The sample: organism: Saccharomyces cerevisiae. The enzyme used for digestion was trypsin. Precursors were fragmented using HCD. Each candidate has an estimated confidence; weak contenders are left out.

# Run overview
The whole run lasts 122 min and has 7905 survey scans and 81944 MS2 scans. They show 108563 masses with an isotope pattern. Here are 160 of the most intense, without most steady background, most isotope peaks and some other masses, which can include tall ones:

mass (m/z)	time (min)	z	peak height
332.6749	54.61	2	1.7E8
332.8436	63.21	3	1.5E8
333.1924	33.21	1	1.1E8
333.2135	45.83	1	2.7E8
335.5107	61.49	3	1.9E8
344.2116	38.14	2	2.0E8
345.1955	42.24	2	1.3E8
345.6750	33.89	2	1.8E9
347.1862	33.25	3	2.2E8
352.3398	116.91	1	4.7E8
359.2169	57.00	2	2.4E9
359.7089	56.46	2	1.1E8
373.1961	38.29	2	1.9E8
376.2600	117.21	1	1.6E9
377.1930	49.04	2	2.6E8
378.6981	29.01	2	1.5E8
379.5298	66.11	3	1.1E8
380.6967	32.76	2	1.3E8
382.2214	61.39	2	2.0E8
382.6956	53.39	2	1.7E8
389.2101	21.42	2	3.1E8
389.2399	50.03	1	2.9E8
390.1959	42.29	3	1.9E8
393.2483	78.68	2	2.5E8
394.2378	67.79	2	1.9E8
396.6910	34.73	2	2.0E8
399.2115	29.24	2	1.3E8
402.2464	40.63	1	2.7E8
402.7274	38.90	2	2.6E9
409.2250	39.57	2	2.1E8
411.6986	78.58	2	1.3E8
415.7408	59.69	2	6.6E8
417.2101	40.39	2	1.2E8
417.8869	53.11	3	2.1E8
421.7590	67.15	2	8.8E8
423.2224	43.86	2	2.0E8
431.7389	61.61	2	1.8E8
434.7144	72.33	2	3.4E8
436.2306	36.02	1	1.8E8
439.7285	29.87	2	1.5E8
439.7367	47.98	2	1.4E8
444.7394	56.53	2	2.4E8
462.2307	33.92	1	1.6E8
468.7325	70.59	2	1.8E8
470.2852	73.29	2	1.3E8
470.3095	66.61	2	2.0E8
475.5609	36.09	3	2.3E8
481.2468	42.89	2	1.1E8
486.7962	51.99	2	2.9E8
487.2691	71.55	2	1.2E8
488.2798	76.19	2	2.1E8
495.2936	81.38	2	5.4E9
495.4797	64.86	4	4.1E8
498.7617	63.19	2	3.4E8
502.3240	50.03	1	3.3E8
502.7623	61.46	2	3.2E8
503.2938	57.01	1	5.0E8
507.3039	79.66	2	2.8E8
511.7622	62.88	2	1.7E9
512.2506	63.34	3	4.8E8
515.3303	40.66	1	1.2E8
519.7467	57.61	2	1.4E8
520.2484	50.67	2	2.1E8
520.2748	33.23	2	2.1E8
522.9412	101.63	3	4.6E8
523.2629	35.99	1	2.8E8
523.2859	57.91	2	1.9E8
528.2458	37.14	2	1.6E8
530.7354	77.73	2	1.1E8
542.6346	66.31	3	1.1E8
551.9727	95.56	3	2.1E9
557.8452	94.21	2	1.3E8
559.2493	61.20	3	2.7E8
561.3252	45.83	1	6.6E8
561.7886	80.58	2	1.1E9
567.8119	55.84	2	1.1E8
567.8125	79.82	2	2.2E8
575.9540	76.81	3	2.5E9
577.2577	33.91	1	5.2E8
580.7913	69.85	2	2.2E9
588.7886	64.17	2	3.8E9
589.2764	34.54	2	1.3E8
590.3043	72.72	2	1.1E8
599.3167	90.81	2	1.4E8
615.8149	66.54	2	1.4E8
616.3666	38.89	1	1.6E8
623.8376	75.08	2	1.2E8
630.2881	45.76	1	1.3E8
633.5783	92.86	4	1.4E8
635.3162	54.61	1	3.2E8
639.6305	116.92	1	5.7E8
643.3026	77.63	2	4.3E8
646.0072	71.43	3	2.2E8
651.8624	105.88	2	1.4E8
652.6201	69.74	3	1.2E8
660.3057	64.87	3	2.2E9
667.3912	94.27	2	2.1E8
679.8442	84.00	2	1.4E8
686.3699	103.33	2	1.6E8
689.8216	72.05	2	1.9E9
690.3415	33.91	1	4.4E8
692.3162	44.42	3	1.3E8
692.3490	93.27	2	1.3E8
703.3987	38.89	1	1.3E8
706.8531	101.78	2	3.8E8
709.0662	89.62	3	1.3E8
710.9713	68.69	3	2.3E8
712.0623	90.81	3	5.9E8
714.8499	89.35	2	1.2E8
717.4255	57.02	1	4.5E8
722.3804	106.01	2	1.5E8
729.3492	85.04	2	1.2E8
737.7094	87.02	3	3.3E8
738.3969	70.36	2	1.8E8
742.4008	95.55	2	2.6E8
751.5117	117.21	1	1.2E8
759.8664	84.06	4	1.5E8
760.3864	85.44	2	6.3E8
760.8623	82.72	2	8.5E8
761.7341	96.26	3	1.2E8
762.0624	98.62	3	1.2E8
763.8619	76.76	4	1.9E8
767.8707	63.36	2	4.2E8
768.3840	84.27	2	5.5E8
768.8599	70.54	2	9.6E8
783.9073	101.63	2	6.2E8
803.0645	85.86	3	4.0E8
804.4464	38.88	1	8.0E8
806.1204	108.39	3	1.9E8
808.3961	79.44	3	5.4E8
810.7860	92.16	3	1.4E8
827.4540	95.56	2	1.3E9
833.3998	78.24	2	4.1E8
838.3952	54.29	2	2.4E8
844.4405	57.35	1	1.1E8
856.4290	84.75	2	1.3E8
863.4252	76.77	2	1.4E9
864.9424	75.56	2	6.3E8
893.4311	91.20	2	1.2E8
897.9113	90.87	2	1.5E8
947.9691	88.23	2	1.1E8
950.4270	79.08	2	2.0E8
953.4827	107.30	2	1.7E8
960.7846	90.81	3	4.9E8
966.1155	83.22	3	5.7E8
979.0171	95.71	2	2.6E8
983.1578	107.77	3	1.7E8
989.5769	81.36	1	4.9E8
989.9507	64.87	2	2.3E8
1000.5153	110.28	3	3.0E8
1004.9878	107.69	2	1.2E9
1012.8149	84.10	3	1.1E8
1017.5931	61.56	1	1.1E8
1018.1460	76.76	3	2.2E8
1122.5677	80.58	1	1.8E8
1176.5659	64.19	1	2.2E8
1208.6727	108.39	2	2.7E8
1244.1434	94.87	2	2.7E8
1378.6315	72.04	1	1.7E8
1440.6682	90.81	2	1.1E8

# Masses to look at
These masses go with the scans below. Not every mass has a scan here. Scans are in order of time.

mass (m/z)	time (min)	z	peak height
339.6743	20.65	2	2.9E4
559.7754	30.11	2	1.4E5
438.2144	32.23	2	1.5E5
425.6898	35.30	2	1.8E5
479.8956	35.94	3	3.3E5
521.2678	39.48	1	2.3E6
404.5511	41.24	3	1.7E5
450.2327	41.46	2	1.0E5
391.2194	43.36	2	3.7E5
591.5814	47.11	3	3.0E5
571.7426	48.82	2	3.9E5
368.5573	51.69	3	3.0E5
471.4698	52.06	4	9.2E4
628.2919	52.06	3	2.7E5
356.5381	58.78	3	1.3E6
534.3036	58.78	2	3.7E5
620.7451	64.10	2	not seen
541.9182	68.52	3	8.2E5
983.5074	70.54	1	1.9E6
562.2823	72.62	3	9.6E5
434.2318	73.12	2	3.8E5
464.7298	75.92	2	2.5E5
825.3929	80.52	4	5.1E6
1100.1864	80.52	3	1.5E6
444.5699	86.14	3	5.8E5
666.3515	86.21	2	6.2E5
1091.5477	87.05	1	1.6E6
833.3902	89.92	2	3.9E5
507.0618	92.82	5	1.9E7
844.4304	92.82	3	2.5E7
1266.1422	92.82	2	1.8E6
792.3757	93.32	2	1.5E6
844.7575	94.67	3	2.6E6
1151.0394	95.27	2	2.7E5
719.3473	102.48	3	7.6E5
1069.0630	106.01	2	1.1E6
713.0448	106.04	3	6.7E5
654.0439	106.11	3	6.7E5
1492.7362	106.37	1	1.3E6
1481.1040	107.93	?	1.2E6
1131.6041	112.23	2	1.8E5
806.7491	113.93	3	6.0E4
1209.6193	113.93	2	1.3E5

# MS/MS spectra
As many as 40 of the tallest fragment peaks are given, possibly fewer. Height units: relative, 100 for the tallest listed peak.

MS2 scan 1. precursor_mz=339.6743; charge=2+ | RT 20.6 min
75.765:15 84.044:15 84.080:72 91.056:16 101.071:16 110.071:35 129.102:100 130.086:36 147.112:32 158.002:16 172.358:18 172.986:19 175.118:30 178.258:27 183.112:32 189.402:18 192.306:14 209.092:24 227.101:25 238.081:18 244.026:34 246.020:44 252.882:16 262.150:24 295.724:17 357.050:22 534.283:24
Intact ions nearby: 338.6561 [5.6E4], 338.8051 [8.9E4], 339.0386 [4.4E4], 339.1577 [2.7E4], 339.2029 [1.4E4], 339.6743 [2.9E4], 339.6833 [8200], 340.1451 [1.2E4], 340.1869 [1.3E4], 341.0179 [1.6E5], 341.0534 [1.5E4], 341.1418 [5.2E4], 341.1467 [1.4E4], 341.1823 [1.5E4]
Annotation: nothing assigned
Best match: no reliable match

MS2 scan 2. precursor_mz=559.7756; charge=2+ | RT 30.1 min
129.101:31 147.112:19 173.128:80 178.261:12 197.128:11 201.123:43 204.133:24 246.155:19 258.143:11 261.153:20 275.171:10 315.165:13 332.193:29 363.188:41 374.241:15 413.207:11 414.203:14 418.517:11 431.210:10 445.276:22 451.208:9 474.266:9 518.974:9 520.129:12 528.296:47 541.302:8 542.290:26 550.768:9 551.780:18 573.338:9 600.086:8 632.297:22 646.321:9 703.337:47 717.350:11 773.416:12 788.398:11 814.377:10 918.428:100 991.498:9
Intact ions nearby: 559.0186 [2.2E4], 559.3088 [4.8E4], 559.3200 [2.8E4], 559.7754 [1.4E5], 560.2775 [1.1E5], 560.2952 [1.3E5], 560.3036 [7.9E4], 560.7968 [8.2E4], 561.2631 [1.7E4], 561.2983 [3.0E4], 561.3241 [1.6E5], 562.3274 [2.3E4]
Annotation: 147.112: y_1, 275.171: y_2, 332.193: y_3, 632.297: y_6, 703.337: y_7, 918.428: y_9, 201.123: b_2, 129.101: y_1-18, 258.143: y_2-17, 315.165: y_3-17, 814.377: y_8-17, 451.208: y_9-17^2, 173.128: a_2, 550.768: p-18^2
Best match: TVSQAGNEGQK, 0.99
Looks chimeric with: KAM[Oxidation]EAVAAQGK [z=2] - 204.133: y_2, 474.266: y_5, 573.338: y_6, 646.321: b_6, 773.416: y_8, 788.398: b_8

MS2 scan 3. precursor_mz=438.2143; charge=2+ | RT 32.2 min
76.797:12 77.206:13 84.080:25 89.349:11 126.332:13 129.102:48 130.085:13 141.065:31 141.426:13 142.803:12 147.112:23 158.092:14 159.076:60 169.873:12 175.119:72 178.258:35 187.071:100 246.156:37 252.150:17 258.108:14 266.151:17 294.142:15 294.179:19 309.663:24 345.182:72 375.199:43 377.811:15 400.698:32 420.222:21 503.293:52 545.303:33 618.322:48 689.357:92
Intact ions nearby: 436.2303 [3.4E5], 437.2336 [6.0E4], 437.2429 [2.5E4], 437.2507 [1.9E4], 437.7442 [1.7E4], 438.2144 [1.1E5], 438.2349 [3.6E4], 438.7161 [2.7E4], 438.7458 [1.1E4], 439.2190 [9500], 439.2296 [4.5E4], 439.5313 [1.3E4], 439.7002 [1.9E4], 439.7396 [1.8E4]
Annotation: 175.119: y_1, 246.156: y_2, 375.199: y_3, 503.293: y_4, 252.150: y_4^2, 618.322: y_5, 309.663: y_5^2, 689.357: y_6, 345.182: y_6^2, 187.071: b_2, 258.108: b_3, 158.092: y_1-17, 400.698: y_7-18^2, 159.076: a_2, 84.080: immonium K-17
Best match: GEADKEAR, 0.99

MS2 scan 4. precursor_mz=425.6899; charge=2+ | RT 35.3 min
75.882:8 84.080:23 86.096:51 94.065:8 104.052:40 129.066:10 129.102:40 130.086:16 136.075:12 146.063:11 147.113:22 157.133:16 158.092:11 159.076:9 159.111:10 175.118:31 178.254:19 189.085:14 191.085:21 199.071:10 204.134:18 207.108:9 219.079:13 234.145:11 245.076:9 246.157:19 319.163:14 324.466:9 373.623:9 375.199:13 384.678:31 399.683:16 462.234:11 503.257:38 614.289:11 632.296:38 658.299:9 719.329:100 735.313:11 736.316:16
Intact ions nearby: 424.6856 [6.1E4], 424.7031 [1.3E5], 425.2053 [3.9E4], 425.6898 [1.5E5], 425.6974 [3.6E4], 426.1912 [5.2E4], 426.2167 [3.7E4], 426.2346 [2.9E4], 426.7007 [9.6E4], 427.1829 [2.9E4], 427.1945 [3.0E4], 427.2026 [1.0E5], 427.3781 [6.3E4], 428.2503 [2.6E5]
Annotation: 175.118: y_1, 246.157: y_2, 375.199: y_3, 503.257: y_4, 632.296: y_5, 719.329: y_6, 219.079: b_2, 158.092: y_1-17, 614.289: y_5-18, 191.085: a_2, 104.052: immonium M
Best match: MSEQEAR, 0.99

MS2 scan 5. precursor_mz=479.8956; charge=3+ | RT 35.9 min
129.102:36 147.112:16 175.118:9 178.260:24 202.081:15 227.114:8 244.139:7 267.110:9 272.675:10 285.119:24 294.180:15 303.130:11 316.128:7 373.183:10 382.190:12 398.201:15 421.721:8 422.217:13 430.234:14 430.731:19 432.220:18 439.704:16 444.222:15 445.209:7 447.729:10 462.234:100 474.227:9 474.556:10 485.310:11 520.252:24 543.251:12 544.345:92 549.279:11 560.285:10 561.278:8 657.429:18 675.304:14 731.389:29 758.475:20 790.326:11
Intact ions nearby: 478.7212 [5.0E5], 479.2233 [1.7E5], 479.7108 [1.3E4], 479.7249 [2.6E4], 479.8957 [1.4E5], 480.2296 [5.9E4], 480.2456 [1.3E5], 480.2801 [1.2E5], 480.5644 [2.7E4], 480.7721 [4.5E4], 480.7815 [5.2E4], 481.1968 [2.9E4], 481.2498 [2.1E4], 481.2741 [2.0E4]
Annotation: 175.118: y_1, 432.220: y_3, 675.304: y_5, 790.326: y_6, 244.139: b_2, 520.252: b_4, 382.190: b_6^2, 439.704: b_7^2, 543.251: y_4-17, 227.114: b_2-17, 373.183: b_6-18^2
Best match: SRFEKDDQQER, 0.99

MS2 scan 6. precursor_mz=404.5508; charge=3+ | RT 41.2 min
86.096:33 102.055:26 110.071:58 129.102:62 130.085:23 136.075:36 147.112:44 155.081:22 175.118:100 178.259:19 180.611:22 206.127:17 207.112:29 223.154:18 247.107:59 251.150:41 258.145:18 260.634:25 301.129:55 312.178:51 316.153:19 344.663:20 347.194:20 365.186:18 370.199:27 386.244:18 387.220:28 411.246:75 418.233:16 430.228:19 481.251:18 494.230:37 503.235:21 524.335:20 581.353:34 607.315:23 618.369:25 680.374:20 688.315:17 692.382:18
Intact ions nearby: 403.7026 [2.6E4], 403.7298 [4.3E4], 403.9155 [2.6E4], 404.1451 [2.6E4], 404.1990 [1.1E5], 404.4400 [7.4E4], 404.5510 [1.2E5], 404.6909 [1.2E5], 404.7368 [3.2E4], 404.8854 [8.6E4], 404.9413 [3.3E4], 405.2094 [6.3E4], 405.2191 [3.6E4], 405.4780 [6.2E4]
Annotation: 175.118: y_1, 312.178: y_2, 411.246: y_3, 206.127: y_3^2, 524.335: y_4, 581.353: y_5, 481.251: y_8^2, 251.150: b_2, 503.235: b_4, 316.153: b_5^2, 688.315: b_6, 344.663: b_6^2, 692.382: y_6-17, 370.199: b_3-18, 223.154: a_2, 86.096: immonium L/I, 110.071: immonium H
Best match: HLHDQGIVHR, 0.99

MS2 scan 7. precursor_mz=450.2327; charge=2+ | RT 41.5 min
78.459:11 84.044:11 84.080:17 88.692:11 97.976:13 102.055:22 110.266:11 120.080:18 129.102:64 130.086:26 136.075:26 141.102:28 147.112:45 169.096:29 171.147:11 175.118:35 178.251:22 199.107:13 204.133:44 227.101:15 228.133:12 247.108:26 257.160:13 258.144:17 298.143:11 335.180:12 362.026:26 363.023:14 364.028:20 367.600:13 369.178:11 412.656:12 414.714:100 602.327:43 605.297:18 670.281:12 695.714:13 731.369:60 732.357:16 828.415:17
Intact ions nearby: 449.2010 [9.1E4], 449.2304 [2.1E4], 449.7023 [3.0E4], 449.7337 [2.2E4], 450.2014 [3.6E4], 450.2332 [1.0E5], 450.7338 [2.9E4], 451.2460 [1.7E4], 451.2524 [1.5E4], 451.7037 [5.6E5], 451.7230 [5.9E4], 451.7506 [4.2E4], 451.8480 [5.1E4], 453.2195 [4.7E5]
Annotation: 147.112: y_1, 602.327: y_5, 731.369: y_6, 828.415: y_7, 414.714: y_7^2, 169.096: b_2, 298.143: b_3, 369.178: b_4, 129.102: y_1-18, 130.086: y_1-17, 257.160: y_2-18, 258.144: y_2-17, 141.102: a_2, 199.107: int. PE-28, 227.101: int. PE, 84.044: immonium E-18, 84.080: immonium K-17, 102.055: immonium E
Best match: APEAQQQK, 0.99

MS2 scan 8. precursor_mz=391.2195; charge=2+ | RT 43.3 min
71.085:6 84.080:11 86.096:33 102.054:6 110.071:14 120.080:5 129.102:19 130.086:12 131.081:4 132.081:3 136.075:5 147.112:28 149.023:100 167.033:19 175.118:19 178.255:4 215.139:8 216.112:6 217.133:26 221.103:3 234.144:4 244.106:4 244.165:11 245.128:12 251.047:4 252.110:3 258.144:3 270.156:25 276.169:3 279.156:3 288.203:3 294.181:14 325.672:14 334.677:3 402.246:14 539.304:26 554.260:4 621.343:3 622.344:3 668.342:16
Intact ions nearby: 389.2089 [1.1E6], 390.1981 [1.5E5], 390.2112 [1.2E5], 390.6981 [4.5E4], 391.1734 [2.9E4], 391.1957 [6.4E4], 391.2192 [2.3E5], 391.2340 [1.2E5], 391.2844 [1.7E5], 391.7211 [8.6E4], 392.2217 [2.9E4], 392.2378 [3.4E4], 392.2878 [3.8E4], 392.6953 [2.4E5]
Annotation: 175.118: y_1, 288.203: y_2, 402.246: y_4, 539.304: y_5, 270.156: y_5^2, 668.342: y_6, 334.677: y_6^2, 325.672: y_6-18^2, 215.139: a_2, 252.110: int. HGG, 86.096: immonium L/I, 102.054: immonium E, 110.071: immonium H
Best match: LEHGGLR, 0.80

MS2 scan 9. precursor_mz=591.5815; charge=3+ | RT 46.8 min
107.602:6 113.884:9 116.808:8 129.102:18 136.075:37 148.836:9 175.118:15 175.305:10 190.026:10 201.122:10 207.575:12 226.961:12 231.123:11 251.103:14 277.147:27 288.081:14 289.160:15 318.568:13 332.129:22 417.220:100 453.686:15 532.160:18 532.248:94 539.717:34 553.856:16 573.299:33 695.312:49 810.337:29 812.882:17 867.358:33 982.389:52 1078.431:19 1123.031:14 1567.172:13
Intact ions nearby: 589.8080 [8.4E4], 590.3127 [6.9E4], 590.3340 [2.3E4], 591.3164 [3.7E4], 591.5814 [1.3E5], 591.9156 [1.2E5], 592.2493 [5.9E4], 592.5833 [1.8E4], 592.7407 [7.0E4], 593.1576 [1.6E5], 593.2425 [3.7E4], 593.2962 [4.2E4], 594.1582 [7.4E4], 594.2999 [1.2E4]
Annotation: 175.118: y_1, 289.160: y_2, 417.220: y_4, 532.248: y_5, 695.312: y_6, 810.337: y_7, 867.358: y_8, 982.389: y_9, 453.686: b_8^2, 1078.431: b_10, 539.717: b_10^2, 288.081: int. N[Deamidated]GD, 136.075: immonium Y
Best match: KHGFM[Oxidation]SSN[Deamidated]GDYDGANR, 0.95

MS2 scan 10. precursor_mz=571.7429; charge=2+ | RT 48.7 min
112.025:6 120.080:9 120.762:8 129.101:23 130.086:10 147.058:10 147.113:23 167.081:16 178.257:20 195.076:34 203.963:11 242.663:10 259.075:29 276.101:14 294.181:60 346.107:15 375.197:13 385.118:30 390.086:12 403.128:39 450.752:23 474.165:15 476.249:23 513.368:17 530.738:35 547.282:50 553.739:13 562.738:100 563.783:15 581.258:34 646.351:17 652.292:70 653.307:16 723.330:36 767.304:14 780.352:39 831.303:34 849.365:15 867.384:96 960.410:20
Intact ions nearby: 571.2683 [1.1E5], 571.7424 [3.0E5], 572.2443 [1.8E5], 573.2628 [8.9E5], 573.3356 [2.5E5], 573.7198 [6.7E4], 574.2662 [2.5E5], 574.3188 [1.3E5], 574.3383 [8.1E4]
Annotation: 147.113: y_1, 294.181: y_2, 581.258: y_5, 652.292: y_6, 723.330: y_7, 780.352: y_8, 867.384: y_9, 276.101: b_2, 129.101: y_1-18, 130.086: y_1-17, 259.075: b_2-17, 346.107: b_3-17, 403.128: b_4-17, 474.165: b_5-17, 562.738: p-18^2, 120.080: immonium F
Best match: QM[Oxidation]SGAAGDDFK, 0.99

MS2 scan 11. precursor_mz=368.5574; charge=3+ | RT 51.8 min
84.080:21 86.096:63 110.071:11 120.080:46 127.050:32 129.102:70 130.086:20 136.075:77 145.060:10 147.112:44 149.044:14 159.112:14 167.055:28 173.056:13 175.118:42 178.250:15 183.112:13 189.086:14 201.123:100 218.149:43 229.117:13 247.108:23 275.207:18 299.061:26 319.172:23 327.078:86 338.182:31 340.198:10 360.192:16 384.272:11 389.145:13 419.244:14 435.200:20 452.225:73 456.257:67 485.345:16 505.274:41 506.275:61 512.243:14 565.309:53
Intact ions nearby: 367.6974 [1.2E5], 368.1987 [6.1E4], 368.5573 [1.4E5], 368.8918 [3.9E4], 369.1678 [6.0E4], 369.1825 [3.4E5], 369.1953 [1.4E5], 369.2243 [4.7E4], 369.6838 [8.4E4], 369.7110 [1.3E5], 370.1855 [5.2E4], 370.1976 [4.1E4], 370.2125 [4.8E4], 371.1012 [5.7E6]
Annotation: 147.112: y_1, 275.207: y_2, 485.345: y_4, 456.257: b_4, 129.102: y_1-18, 130.086: y_1-17, 84.080: immonium K-17, 86.096: immonium L/I, 136.075: immonium Y
Best match: RLADYPIKK, 0.99

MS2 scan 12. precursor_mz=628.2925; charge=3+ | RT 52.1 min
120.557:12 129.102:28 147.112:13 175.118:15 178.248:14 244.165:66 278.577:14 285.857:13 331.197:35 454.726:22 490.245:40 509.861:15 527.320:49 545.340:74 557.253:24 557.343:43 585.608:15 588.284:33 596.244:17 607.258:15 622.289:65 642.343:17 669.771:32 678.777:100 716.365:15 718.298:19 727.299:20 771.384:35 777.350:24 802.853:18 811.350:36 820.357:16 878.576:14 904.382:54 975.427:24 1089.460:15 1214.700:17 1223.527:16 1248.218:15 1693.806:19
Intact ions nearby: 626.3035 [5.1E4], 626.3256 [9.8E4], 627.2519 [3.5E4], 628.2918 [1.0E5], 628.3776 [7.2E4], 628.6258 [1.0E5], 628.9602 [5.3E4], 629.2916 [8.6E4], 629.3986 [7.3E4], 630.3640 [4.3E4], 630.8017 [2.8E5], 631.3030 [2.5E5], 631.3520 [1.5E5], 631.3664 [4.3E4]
Annotation: 147.112: y_1, 244.165: y_2, 331.197: y_3, 527.320: y_5, 642.343: y_6, 771.384: y_7, 454.726: y_8^2, 490.245: y_9^2, 777.350: y_13^2, 904.382: b_7, 975.427: b_8, 678.777: b_11^2, 727.299: b_12^2, 820.357: b_14^2, 129.102: y_1-18, 669.771: b_11-18^2, 718.298: b_12-18^2, 811.350: b_14-18^2, 622.289: p-18^3
Best match: ESLC[+71.0371]REDAHEDPVSPK, 0.90

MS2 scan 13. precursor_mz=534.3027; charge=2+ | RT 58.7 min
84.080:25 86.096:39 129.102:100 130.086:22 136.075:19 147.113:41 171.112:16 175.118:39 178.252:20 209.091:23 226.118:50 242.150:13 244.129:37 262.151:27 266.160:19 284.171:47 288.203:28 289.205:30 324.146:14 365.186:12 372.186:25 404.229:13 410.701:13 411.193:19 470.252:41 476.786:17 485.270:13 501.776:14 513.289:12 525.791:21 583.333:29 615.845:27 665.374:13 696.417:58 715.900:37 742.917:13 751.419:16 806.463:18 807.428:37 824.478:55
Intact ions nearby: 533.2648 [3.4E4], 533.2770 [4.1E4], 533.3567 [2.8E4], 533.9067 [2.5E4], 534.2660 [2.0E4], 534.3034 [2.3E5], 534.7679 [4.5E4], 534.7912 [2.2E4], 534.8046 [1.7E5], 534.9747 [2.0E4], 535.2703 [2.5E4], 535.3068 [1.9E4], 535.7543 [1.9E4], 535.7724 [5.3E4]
Annotation: 147.113: y_1, 284.171: y_2, 470.252: y_3, 583.333: y_4, 696.417: y_5, 824.478: y_6, 476.786: y_7^2, 244.129: b_2, 372.186: b_3, 485.270: b_4, 129.102: y_1-18, 130.086: y_1-17, 266.160: y_2-18, 404.229: y_6-17^2, 226.118: b_2-18, 525.791: p-17^2, 242.150: int. QL, 324.146: int. WH, 84.080: immonium K-17, 86.096: immonium L/I
Best match: DKQLIWHK, 0.99

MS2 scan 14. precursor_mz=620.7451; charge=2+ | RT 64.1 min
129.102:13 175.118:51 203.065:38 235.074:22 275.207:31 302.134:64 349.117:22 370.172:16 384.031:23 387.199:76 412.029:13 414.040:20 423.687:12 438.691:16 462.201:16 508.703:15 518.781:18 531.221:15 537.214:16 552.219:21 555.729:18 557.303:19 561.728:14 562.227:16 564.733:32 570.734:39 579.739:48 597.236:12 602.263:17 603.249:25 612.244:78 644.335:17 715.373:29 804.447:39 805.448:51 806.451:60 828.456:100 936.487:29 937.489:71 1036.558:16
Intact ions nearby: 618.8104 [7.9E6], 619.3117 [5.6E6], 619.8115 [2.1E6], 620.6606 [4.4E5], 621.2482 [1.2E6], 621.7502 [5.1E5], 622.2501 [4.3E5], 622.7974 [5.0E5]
Annotation: nothing assigned
Best match: not identified

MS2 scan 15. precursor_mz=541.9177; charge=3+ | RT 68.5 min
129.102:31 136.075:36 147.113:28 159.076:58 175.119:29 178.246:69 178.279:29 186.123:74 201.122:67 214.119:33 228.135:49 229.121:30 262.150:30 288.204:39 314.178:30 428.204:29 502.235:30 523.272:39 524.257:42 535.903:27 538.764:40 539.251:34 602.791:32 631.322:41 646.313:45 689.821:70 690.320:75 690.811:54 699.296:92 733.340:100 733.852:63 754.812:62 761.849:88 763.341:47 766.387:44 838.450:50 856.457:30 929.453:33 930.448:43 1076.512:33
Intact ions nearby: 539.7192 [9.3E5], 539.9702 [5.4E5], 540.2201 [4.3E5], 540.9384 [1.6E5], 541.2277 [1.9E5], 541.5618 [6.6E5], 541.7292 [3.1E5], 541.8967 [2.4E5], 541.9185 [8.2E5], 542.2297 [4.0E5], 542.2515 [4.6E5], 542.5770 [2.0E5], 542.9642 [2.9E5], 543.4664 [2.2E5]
Annotation: 175.119: y_1, 262.150: y_2, 523.272: y_4, 766.387: y_6, 929.453: y_7, 1076.512: y_8, 538.764: y_8^2, 602.791: y_9^2, 646.313: y_10^2, 689.821: y_11^2, 733.340: y_12^2, 761.849: y_13^2, 159.076: b_2, 136.075: immonium Y, 690.320: y_11^2 iso1
Best match: TGSSSQFYDKFNSR, 0.99

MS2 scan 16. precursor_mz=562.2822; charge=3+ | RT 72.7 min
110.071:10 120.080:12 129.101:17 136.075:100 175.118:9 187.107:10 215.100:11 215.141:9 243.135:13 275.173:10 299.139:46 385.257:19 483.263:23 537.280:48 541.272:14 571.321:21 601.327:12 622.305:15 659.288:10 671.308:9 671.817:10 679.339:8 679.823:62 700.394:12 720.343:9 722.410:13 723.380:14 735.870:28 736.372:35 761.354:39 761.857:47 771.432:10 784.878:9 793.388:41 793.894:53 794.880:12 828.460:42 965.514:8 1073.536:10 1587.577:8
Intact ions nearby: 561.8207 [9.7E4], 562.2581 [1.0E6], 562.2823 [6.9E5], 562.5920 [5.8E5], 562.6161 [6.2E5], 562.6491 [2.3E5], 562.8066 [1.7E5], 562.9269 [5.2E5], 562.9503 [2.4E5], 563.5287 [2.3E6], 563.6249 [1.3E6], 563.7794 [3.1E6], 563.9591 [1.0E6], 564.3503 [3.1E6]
Annotation: 275.173: y_2, 541.272: y_4, 679.339: y_11^2, 735.870: y_12^2, 793.388: y_13^2, 215.100: b_2, 129.101: y_1-18, 784.878: y_13-17^2, 761.354: b_13-17^2, 187.107: a_2, 110.071: immonium H, 736.372: y_12^2 iso1, 761.857: b_13-17^2 iso1, 793.894: y_13^2 iso1
Best match: VDLMREESALEHQK, 0.90

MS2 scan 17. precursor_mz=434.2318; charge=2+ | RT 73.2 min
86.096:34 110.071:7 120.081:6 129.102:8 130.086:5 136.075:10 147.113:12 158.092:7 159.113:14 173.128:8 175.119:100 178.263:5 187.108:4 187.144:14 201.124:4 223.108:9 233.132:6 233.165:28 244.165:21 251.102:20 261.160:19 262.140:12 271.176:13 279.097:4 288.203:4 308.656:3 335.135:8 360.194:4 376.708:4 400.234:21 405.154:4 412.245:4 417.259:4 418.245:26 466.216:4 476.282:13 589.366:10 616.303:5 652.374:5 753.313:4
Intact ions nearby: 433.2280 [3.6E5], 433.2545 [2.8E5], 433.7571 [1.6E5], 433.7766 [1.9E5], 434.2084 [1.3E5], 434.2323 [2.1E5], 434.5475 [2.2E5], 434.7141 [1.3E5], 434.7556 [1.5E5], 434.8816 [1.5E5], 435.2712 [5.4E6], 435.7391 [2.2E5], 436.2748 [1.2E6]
Annotation: 175.119: y_1, 288.203: y_2, 476.282: y_4, 589.366: y_5, 279.097: b_2, 158.092: y_1-17, 271.176: y_2-17, 251.102: a_2, 173.128: int. IS-28, 201.124: int. IS, 86.096: immonium L/I, 136.075: immonium Y
Best match: DYISTLR, 0.65

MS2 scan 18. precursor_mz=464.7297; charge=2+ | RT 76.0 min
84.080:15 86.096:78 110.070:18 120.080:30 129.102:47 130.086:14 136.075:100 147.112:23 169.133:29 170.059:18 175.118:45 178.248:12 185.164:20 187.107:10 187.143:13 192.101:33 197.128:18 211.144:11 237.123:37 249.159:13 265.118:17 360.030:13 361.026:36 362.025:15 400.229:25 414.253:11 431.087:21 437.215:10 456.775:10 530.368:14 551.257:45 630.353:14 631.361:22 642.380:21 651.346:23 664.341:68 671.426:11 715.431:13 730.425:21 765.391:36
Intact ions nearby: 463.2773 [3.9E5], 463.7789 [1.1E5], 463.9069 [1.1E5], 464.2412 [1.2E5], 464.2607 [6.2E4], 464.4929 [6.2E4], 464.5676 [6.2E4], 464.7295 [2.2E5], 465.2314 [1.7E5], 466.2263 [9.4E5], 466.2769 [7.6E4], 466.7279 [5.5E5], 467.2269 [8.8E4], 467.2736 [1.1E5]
Annotation: 175.118: y_1, 437.215: y_3, 551.257: y_4, 664.341: y_5, 765.391: y_6, 265.118: b_2, 237.123: a_2, 86.096: immonium L/I, 120.080: immonium F, 136.075: immonium Y
Best match: YTINFDR, 0.98

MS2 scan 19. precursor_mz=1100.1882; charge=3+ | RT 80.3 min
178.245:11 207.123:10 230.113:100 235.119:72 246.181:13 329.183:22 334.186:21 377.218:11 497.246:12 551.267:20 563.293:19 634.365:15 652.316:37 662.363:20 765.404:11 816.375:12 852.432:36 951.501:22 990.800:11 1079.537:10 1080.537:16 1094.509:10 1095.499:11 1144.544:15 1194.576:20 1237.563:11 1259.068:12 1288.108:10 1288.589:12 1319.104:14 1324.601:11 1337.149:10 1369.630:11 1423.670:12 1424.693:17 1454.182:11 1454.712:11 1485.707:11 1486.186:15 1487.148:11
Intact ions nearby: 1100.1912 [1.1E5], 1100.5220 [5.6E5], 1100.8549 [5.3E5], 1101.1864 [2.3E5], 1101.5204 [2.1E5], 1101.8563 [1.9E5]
Annotation: 246.181: y_2, 377.218: y_3, 551.267: y_4, 652.316: y_5, 765.404: y_6, 852.432: y_7, 951.501: y_8, 1080.537: y_9, 1194.576: y_10, 1423.670: y_12, 1237.563: y_21^2, 1319.104: y_22^2, 1485.707: y_25^2, 990.800: y_25^3, 230.113: b_2, 329.183: b_3, 563.293: b_5, 662.363: b_6, 1144.544: b_10, 1259.068: b_22-17^2, 634.365: a_6, 1094.509: p-17^3, 207.123: int. PH-28, 235.119: int. PH, 334.186: int. VPH
Best match: TQVPHVYTMSPTKEEM[+15.9949]TQNEVSITC[+71.0371]MVK, 0.85 or TQVPHVYTM[+15.9949]SPTKEEMTQNEVSITC[+71.0371]MVK, 0.05
These differ only in where the modification sits.

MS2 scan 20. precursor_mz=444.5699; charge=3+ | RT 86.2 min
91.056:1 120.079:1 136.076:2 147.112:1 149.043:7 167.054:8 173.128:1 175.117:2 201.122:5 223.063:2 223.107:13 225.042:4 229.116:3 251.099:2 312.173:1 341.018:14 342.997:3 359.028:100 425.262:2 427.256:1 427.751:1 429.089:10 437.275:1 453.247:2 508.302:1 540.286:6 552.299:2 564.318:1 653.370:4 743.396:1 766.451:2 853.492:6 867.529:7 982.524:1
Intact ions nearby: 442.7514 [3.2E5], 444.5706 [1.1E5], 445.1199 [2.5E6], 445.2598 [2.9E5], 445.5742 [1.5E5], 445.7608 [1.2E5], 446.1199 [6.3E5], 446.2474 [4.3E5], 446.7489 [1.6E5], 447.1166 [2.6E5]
Annotation: 175.117: y_1, 312.173: y_2, 425.262: y_3, 540.286: y_4, 653.370: y_5, 766.451: y_6, 853.492: y_7, 427.256: y_7^2, 982.524: y_8, 251.099: b_2, 223.107: a_2, 136.076: immonium Y
Best match: SYVESLIDIHR, 0.99

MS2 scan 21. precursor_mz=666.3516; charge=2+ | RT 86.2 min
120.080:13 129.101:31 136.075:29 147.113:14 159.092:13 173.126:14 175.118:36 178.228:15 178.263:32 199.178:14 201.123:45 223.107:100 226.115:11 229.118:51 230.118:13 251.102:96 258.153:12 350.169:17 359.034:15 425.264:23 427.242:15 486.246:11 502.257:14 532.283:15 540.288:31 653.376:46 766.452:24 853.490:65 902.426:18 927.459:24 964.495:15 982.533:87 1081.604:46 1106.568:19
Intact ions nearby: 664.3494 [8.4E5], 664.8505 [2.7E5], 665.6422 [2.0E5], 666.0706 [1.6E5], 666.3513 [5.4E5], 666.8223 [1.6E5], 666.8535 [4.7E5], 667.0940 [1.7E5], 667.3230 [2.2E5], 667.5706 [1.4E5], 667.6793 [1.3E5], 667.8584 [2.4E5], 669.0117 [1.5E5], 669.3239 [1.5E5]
Same neutral mass as scan 20, at another charge and at about the same time. Recurring here: that scan's b_2, y_1, y_3, y_4, y_5, y_6, y_7 and y_8.
Annotation: 175.118: y_1, 425.264: y_3, 540.288: y_4, 653.376: y_5, 766.452: y_6, 853.490: y_7, 427.242: y_7^2, 982.533: y_8, 1081.604: y_9, 251.102: b_2, 350.169: b_3, 223.107: a_2, 201.123: int. SL, 229.118: int. VE, 136.075: immonium Y
Best match: SYVESLIDIHR, 0.99

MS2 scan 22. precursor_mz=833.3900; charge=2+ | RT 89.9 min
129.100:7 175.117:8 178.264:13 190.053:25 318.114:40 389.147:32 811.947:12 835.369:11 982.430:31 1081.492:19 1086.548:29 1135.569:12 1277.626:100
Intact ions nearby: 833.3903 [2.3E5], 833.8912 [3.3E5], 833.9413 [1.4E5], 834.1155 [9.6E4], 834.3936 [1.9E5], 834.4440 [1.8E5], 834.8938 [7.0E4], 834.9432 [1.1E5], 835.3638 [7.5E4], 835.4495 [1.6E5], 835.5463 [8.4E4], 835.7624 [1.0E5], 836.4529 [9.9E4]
Annotation: 175.117: y_1, 835.369: y_7, 982.430: y_8, 1081.492: y_9, 1277.626: y_11, 190.053: b_1, 318.114: b_2, 389.147: b_3
Best match: [Acetyl]-M[Oxidation]QAPVVFMNASQER, 0.99

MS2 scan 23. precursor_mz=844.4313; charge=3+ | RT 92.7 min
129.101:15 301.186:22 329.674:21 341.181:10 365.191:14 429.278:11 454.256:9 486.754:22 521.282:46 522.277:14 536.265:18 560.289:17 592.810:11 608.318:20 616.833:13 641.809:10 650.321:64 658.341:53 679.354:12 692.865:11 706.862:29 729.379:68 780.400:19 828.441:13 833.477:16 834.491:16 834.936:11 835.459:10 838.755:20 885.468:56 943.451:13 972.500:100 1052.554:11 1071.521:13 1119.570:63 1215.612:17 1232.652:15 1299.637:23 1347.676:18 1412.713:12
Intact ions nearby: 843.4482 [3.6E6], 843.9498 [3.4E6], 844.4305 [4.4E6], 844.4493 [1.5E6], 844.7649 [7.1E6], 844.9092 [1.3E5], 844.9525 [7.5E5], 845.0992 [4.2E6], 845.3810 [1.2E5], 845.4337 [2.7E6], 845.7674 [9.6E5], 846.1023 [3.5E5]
Annotation: 521.282: y_5, 658.341: y_6, 329.674: y_6^2, 729.379: y_7, 365.191: y_7^2, 828.441: y_8, 885.468: y_9, 972.500: y_10, 486.754: y_10^2, 1119.570: y_11, 560.289: y_11^2, 1232.652: y_12, 616.833: y_12^2, 1347.676: y_13, 608.318: b_5, 679.354: b_6, 780.400: b_7, 1071.521: b_9, 536.265: b_9^2, 592.810: b_10^2, 1299.637: b_11, 650.321: b_11^2, 1412.713: b_12, 706.862: b_12^2, 641.809: b_11-17^2, 838.755: p-17^3
Best match: LKDNHATYQLDLFSGVAHGFAAR, 0.99

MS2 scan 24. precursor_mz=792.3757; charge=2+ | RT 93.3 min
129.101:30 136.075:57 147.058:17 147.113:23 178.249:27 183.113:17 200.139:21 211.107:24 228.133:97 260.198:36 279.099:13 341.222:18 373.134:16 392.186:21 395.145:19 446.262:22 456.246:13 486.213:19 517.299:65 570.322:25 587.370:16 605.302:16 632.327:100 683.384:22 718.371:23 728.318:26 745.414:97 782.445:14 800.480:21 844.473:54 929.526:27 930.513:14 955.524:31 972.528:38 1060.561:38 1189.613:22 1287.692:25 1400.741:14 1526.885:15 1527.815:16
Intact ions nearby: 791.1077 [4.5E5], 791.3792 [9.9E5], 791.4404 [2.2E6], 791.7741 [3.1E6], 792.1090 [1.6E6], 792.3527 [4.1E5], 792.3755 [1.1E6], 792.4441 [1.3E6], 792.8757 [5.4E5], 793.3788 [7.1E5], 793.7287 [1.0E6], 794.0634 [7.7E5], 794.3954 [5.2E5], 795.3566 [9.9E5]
Annotation: 147.113: y_1, 260.198: y_2, 587.370: y_5, 800.480: y_7, 929.526: y_8, 1060.561: y_9, 1189.613: y_10, 395.145: b_3, 129.101: y_1-18, 136.075: immonium Y
Best match: YGC[+71.0371]EMENVDVLLK, 0.90

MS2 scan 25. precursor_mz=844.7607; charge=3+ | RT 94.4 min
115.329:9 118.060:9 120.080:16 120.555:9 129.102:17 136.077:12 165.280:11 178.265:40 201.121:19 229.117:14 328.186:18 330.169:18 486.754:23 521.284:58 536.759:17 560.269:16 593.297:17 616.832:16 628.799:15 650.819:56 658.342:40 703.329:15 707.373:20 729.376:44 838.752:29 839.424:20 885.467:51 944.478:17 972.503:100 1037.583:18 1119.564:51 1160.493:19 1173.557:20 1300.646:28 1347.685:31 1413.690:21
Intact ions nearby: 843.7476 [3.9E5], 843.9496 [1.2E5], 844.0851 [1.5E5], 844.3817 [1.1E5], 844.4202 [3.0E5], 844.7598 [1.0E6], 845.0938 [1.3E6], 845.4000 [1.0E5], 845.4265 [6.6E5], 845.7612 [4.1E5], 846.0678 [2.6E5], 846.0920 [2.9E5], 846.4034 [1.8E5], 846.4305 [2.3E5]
Compared with scan 23, this peptide measures about 0.99 Da heavier. Shared peaks include scan 23's y_6, y_7, y_9, y_10, y_10^2, y_11, y_12^2 and y_13. Moved by the same mass, divided by the ion's charge: that scan's b_9^2 to 536.759, b_10^2 to 593.297, b_11^2 to 650.819, b_12 to 1413.690.
Annotation: 521.284: y_5, 658.342: y_6, 729.376: y_7, 885.467: y_9, 972.503: y_10, 486.754: y_10^2, 1119.564: y_11, 616.832: y_12^2, 1347.685: y_13, 536.759: b_9^2, 593.297: b_10^2, 650.819: b_11^2, 1413.690: b_12, 838.752: p-18^3, 229.117: int. LD, 120.080: immonium F, 136.077: immonium Y
Best match: LKDN[Deamidated]HATYQLDLFSGVAHGFAAR, 0.70 or LKDNHATYQ[Deamidated]LDLFSGVAHGFAAR, 0.10
These differ only in where the modification sits.

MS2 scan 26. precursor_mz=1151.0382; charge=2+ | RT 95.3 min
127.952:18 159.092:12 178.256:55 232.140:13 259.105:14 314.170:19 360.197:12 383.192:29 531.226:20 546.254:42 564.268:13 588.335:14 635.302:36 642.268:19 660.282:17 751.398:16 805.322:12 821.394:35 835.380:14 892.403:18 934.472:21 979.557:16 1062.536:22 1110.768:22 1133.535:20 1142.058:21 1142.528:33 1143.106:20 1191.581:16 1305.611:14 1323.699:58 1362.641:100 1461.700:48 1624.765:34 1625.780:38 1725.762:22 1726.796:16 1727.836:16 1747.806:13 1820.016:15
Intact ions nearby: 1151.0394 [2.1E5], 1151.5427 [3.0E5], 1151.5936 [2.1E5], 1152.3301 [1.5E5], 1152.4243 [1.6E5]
Annotation: 232.140: y_2, 360.197: y_3, 821.394: y_8, 934.472: y_9, 1062.536: y_10, 1191.581: y_11, 1305.611: y_12, 1362.641: y_13, 1461.700: y_14, 1624.765: b_15, 259.105: b_2-17, 660.282: b_6-17, 1142.528: p-17^2, 159.092: immonium W, 1625.780: b_15 iso1
Best match: QFGGWTYVGNEQLGSSMVQGR, 0.99

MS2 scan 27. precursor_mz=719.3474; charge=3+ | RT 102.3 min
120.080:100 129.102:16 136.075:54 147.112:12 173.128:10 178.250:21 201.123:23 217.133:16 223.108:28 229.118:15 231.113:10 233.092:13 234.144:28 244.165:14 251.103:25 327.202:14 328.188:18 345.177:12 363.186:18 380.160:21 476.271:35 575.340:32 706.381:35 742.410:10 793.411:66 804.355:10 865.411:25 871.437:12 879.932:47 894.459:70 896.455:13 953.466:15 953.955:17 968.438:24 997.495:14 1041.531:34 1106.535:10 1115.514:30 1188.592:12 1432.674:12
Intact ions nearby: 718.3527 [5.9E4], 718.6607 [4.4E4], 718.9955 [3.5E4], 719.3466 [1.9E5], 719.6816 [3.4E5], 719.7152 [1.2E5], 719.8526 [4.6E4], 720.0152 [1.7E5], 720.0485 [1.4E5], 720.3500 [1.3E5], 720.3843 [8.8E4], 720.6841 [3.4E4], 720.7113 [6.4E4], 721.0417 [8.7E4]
Annotation: 147.112: y_1, 234.144: y_2, 363.186: y_3, 476.271: y_4, 575.340: y_5, 706.381: y_6, 793.411: y_7, 894.459: y_8, 1041.531: y_9, 1188.592: y_10, 1432.674: y_12, 879.932: y_15^2, 953.466: y_16^2, 251.103: b_2, 968.438: b_8, 1115.514: b_9, 129.102: y_1-18, 345.177: y_3-18, 233.092: b_2-18, 380.160: b_3-18, 223.108: a_2, 327.202: int. PTK, 120.080: immonium F, 136.075: immonium Y
Best match: YSFPTKDEFFTSMVLESK, 0.99

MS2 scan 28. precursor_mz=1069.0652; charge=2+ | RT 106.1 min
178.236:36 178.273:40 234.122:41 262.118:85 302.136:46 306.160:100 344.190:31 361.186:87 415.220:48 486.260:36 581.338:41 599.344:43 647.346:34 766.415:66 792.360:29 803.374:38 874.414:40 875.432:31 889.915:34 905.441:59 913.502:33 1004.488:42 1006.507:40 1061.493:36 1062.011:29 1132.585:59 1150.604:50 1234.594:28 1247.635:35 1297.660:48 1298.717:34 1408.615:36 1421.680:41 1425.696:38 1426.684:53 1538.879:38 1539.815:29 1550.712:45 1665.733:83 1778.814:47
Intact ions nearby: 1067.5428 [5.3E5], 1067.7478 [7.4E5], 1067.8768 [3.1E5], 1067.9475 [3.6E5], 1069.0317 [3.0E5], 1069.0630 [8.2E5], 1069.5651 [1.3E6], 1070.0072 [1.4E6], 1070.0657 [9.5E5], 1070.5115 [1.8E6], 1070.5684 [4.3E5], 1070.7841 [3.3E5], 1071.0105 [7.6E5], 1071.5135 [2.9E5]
Annotation: 803.374: y_7, 874.414: y_8, 1297.660: y_11, 1425.696: y_12, 415.220: b_4, 599.344: b_6, 1150.604: b_10, 581.338: b_6-18, 1132.585: b_10-18, 302.136: int. TEA
Best match: LTEALAIQFYLANQVADEK, 0.90

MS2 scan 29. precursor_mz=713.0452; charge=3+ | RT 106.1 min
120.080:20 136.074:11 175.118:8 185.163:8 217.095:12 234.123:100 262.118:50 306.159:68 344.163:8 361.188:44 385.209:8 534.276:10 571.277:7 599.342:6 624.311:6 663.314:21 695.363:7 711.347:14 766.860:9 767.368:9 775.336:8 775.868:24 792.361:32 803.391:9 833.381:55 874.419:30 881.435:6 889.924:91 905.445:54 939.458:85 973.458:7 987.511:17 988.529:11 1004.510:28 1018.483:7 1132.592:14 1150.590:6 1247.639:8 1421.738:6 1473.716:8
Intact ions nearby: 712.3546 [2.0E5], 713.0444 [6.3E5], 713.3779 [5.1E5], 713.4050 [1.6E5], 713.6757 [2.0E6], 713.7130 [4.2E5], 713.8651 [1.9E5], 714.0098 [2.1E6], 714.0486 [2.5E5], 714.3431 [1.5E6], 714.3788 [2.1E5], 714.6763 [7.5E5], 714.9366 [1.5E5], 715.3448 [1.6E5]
Same neutral mass as scan 28, in a different charge state and at about the same time. Recurring here: scan 28's b_6, y_7 and y_8.
Annotation: 803.391: y_7, 874.419: y_8, 987.511: y_9, 599.342: b_6, 120.080: immonium F, 136.074: immonium Y
Best match: LTEALAIQFYLANQVADEK, 0.90

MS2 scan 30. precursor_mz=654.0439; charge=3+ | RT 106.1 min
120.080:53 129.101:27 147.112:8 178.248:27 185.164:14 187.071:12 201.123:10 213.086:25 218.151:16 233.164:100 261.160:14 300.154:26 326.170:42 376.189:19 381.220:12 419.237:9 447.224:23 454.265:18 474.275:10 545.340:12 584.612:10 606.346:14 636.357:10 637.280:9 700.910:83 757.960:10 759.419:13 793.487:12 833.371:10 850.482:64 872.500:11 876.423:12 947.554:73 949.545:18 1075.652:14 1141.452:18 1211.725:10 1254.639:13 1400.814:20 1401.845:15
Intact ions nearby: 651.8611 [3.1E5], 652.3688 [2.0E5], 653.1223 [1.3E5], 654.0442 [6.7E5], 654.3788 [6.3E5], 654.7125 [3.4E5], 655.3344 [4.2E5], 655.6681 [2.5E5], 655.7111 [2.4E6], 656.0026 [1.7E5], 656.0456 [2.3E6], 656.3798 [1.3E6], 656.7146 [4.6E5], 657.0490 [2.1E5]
Annotation: 147.112: y_1, 218.151: y_2, 947.554: y_9, 474.275: y_9^2, 1075.652: y_10, 1400.814: y_13, 700.910: y_13^2, 850.482: y_16^2, 261.160: b_2, 376.189: b_3, 447.224: b_4, 129.101: y_1-18, 201.123: y_2-17, 233.164: a_2, 187.071: int. DA, 213.086: int. PD, 300.154: int. IDA, 326.170: int. LPD, 454.265: int. PDIK, 120.080: immonium F
Best match: FIDALPDIKPLTSAFLAK, 0.90

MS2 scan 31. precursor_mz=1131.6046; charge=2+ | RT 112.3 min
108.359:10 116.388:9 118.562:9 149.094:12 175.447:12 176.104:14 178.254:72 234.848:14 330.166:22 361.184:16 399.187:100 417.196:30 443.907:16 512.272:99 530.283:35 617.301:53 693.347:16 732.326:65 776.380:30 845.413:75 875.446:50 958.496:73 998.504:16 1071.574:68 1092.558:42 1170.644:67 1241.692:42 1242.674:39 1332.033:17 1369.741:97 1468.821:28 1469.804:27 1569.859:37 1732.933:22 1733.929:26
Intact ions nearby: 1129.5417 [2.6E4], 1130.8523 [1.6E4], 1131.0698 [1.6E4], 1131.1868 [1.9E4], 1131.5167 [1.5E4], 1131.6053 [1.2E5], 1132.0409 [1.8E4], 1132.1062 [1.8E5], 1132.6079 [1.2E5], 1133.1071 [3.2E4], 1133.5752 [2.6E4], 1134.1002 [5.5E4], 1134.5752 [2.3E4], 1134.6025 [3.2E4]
Annotation: 361.184: y_3, 617.301: y_5, 732.326: y_6, 845.413: y_7, 958.496: y_8, 1071.574: y_9, 1170.644: y_10, 1241.692: y_11, 1369.741: y_12, 1468.821: y_13, 1569.859: y_14, 1732.933: y_15, 330.166: b_3, 417.196: b_4, 530.283: b_5, 693.347: b_6, 1092.558: b_10, 399.187: b_4-18, 512.272: b_5-18, 776.380: b_7-18, 875.446: b_8-18, 1733.929: y_15 iso1
Best match: [Acetyl]-SSLSLYTVQAVLILDQQGER, 0.99

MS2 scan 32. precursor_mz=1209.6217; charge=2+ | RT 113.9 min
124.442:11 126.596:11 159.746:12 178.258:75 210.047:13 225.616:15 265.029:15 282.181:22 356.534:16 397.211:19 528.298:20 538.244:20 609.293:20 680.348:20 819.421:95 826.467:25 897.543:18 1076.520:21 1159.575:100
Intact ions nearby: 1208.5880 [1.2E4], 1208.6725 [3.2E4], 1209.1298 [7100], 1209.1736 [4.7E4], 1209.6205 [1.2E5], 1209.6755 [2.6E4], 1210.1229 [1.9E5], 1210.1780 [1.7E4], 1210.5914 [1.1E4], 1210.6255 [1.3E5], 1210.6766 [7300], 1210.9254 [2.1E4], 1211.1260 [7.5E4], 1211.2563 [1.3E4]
Annotation: 538.244: y_4, 609.293: y_5, 819.421: y_7, 1159.575: y_10, 528.298: b_5, 826.467: b_8, 282.181: b_3-18, 397.211: b_4-18
Best match: SVLDLLNAFTNAPGWPIADFEK, 0.90

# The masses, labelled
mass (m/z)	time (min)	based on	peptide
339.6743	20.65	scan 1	unlabelled
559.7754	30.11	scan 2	TVSQAGNEGQK
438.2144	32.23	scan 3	GEADKEAR
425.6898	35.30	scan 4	MSEQEAR
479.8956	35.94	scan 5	SRFEKDDQQER
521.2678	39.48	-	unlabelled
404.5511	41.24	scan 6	HLHDQGIVHR
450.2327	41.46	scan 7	APEAQQQK
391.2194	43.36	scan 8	LEHGGLR (uncertain)
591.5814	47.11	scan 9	KHGFM[Oxidation]SSN[Deamidated]GDYDGANR
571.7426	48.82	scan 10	QM[Oxidation]SGAAGDDFK
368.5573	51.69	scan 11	RLADYPIKK
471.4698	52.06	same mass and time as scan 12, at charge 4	ESLC[+71.0371]REDAHEDPVSPK
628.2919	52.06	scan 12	ESLC[+71.0371]REDAHEDPVSPK
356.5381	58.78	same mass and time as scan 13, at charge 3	DKQLIWHK
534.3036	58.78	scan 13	DKQLIWHK
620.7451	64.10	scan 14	unlabelled
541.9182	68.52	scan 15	TGSSSQFYDKFNSR
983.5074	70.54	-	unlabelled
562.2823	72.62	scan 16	VDLMREESALEHQK
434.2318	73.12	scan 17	DYISTLR (uncertain)
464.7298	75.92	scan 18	YTINFDR
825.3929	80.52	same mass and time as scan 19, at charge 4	TQVPHVYTMSPTKEEM[+15.9949]TQNEVSITC[+71.0371]MVK (site uncertain)
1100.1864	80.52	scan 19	TQVPHVYTMSPTKEEM[+15.9949]TQNEVSITC[+71.0371]MVK (site uncertain)
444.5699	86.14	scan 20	SYVESLIDIHR
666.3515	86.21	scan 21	SYVESLIDIHR
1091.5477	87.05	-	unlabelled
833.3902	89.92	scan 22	[Acetyl]-M[Oxidation]QAPVVFMNASQER
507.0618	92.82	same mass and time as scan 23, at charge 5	LKDNHATYQLDLFSGVAHGFAAR
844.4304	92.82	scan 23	LKDNHATYQLDLFSGVAHGFAAR
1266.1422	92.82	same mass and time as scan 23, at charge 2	LKDNHATYQLDLFSGVAHGFAAR
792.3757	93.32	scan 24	YGC[+71.0371]EMENVDVLLK
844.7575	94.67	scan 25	LKDN[Deamidated]HATYQLDLFSGVAHGFAAR (uncertain)
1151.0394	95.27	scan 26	QFGGWTYVGNEQLGSSMVQGR
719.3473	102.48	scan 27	YSFPTKDEFFTSMVLESK
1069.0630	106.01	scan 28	LTEALAIQFYLANQVADEK
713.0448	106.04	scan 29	LTEALAIQFYLANQVADEK
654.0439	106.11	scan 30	FIDALPDIKPLTSAFLAK
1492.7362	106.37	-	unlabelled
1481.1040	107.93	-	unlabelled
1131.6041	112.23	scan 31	[Acetyl]-SSLSLYTVQAVLILDQQGER
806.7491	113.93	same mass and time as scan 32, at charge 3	SVLDLLNAFTNAPGWPIADFEK
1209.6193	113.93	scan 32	SVLDLLNAFTNAPGWPIADFEK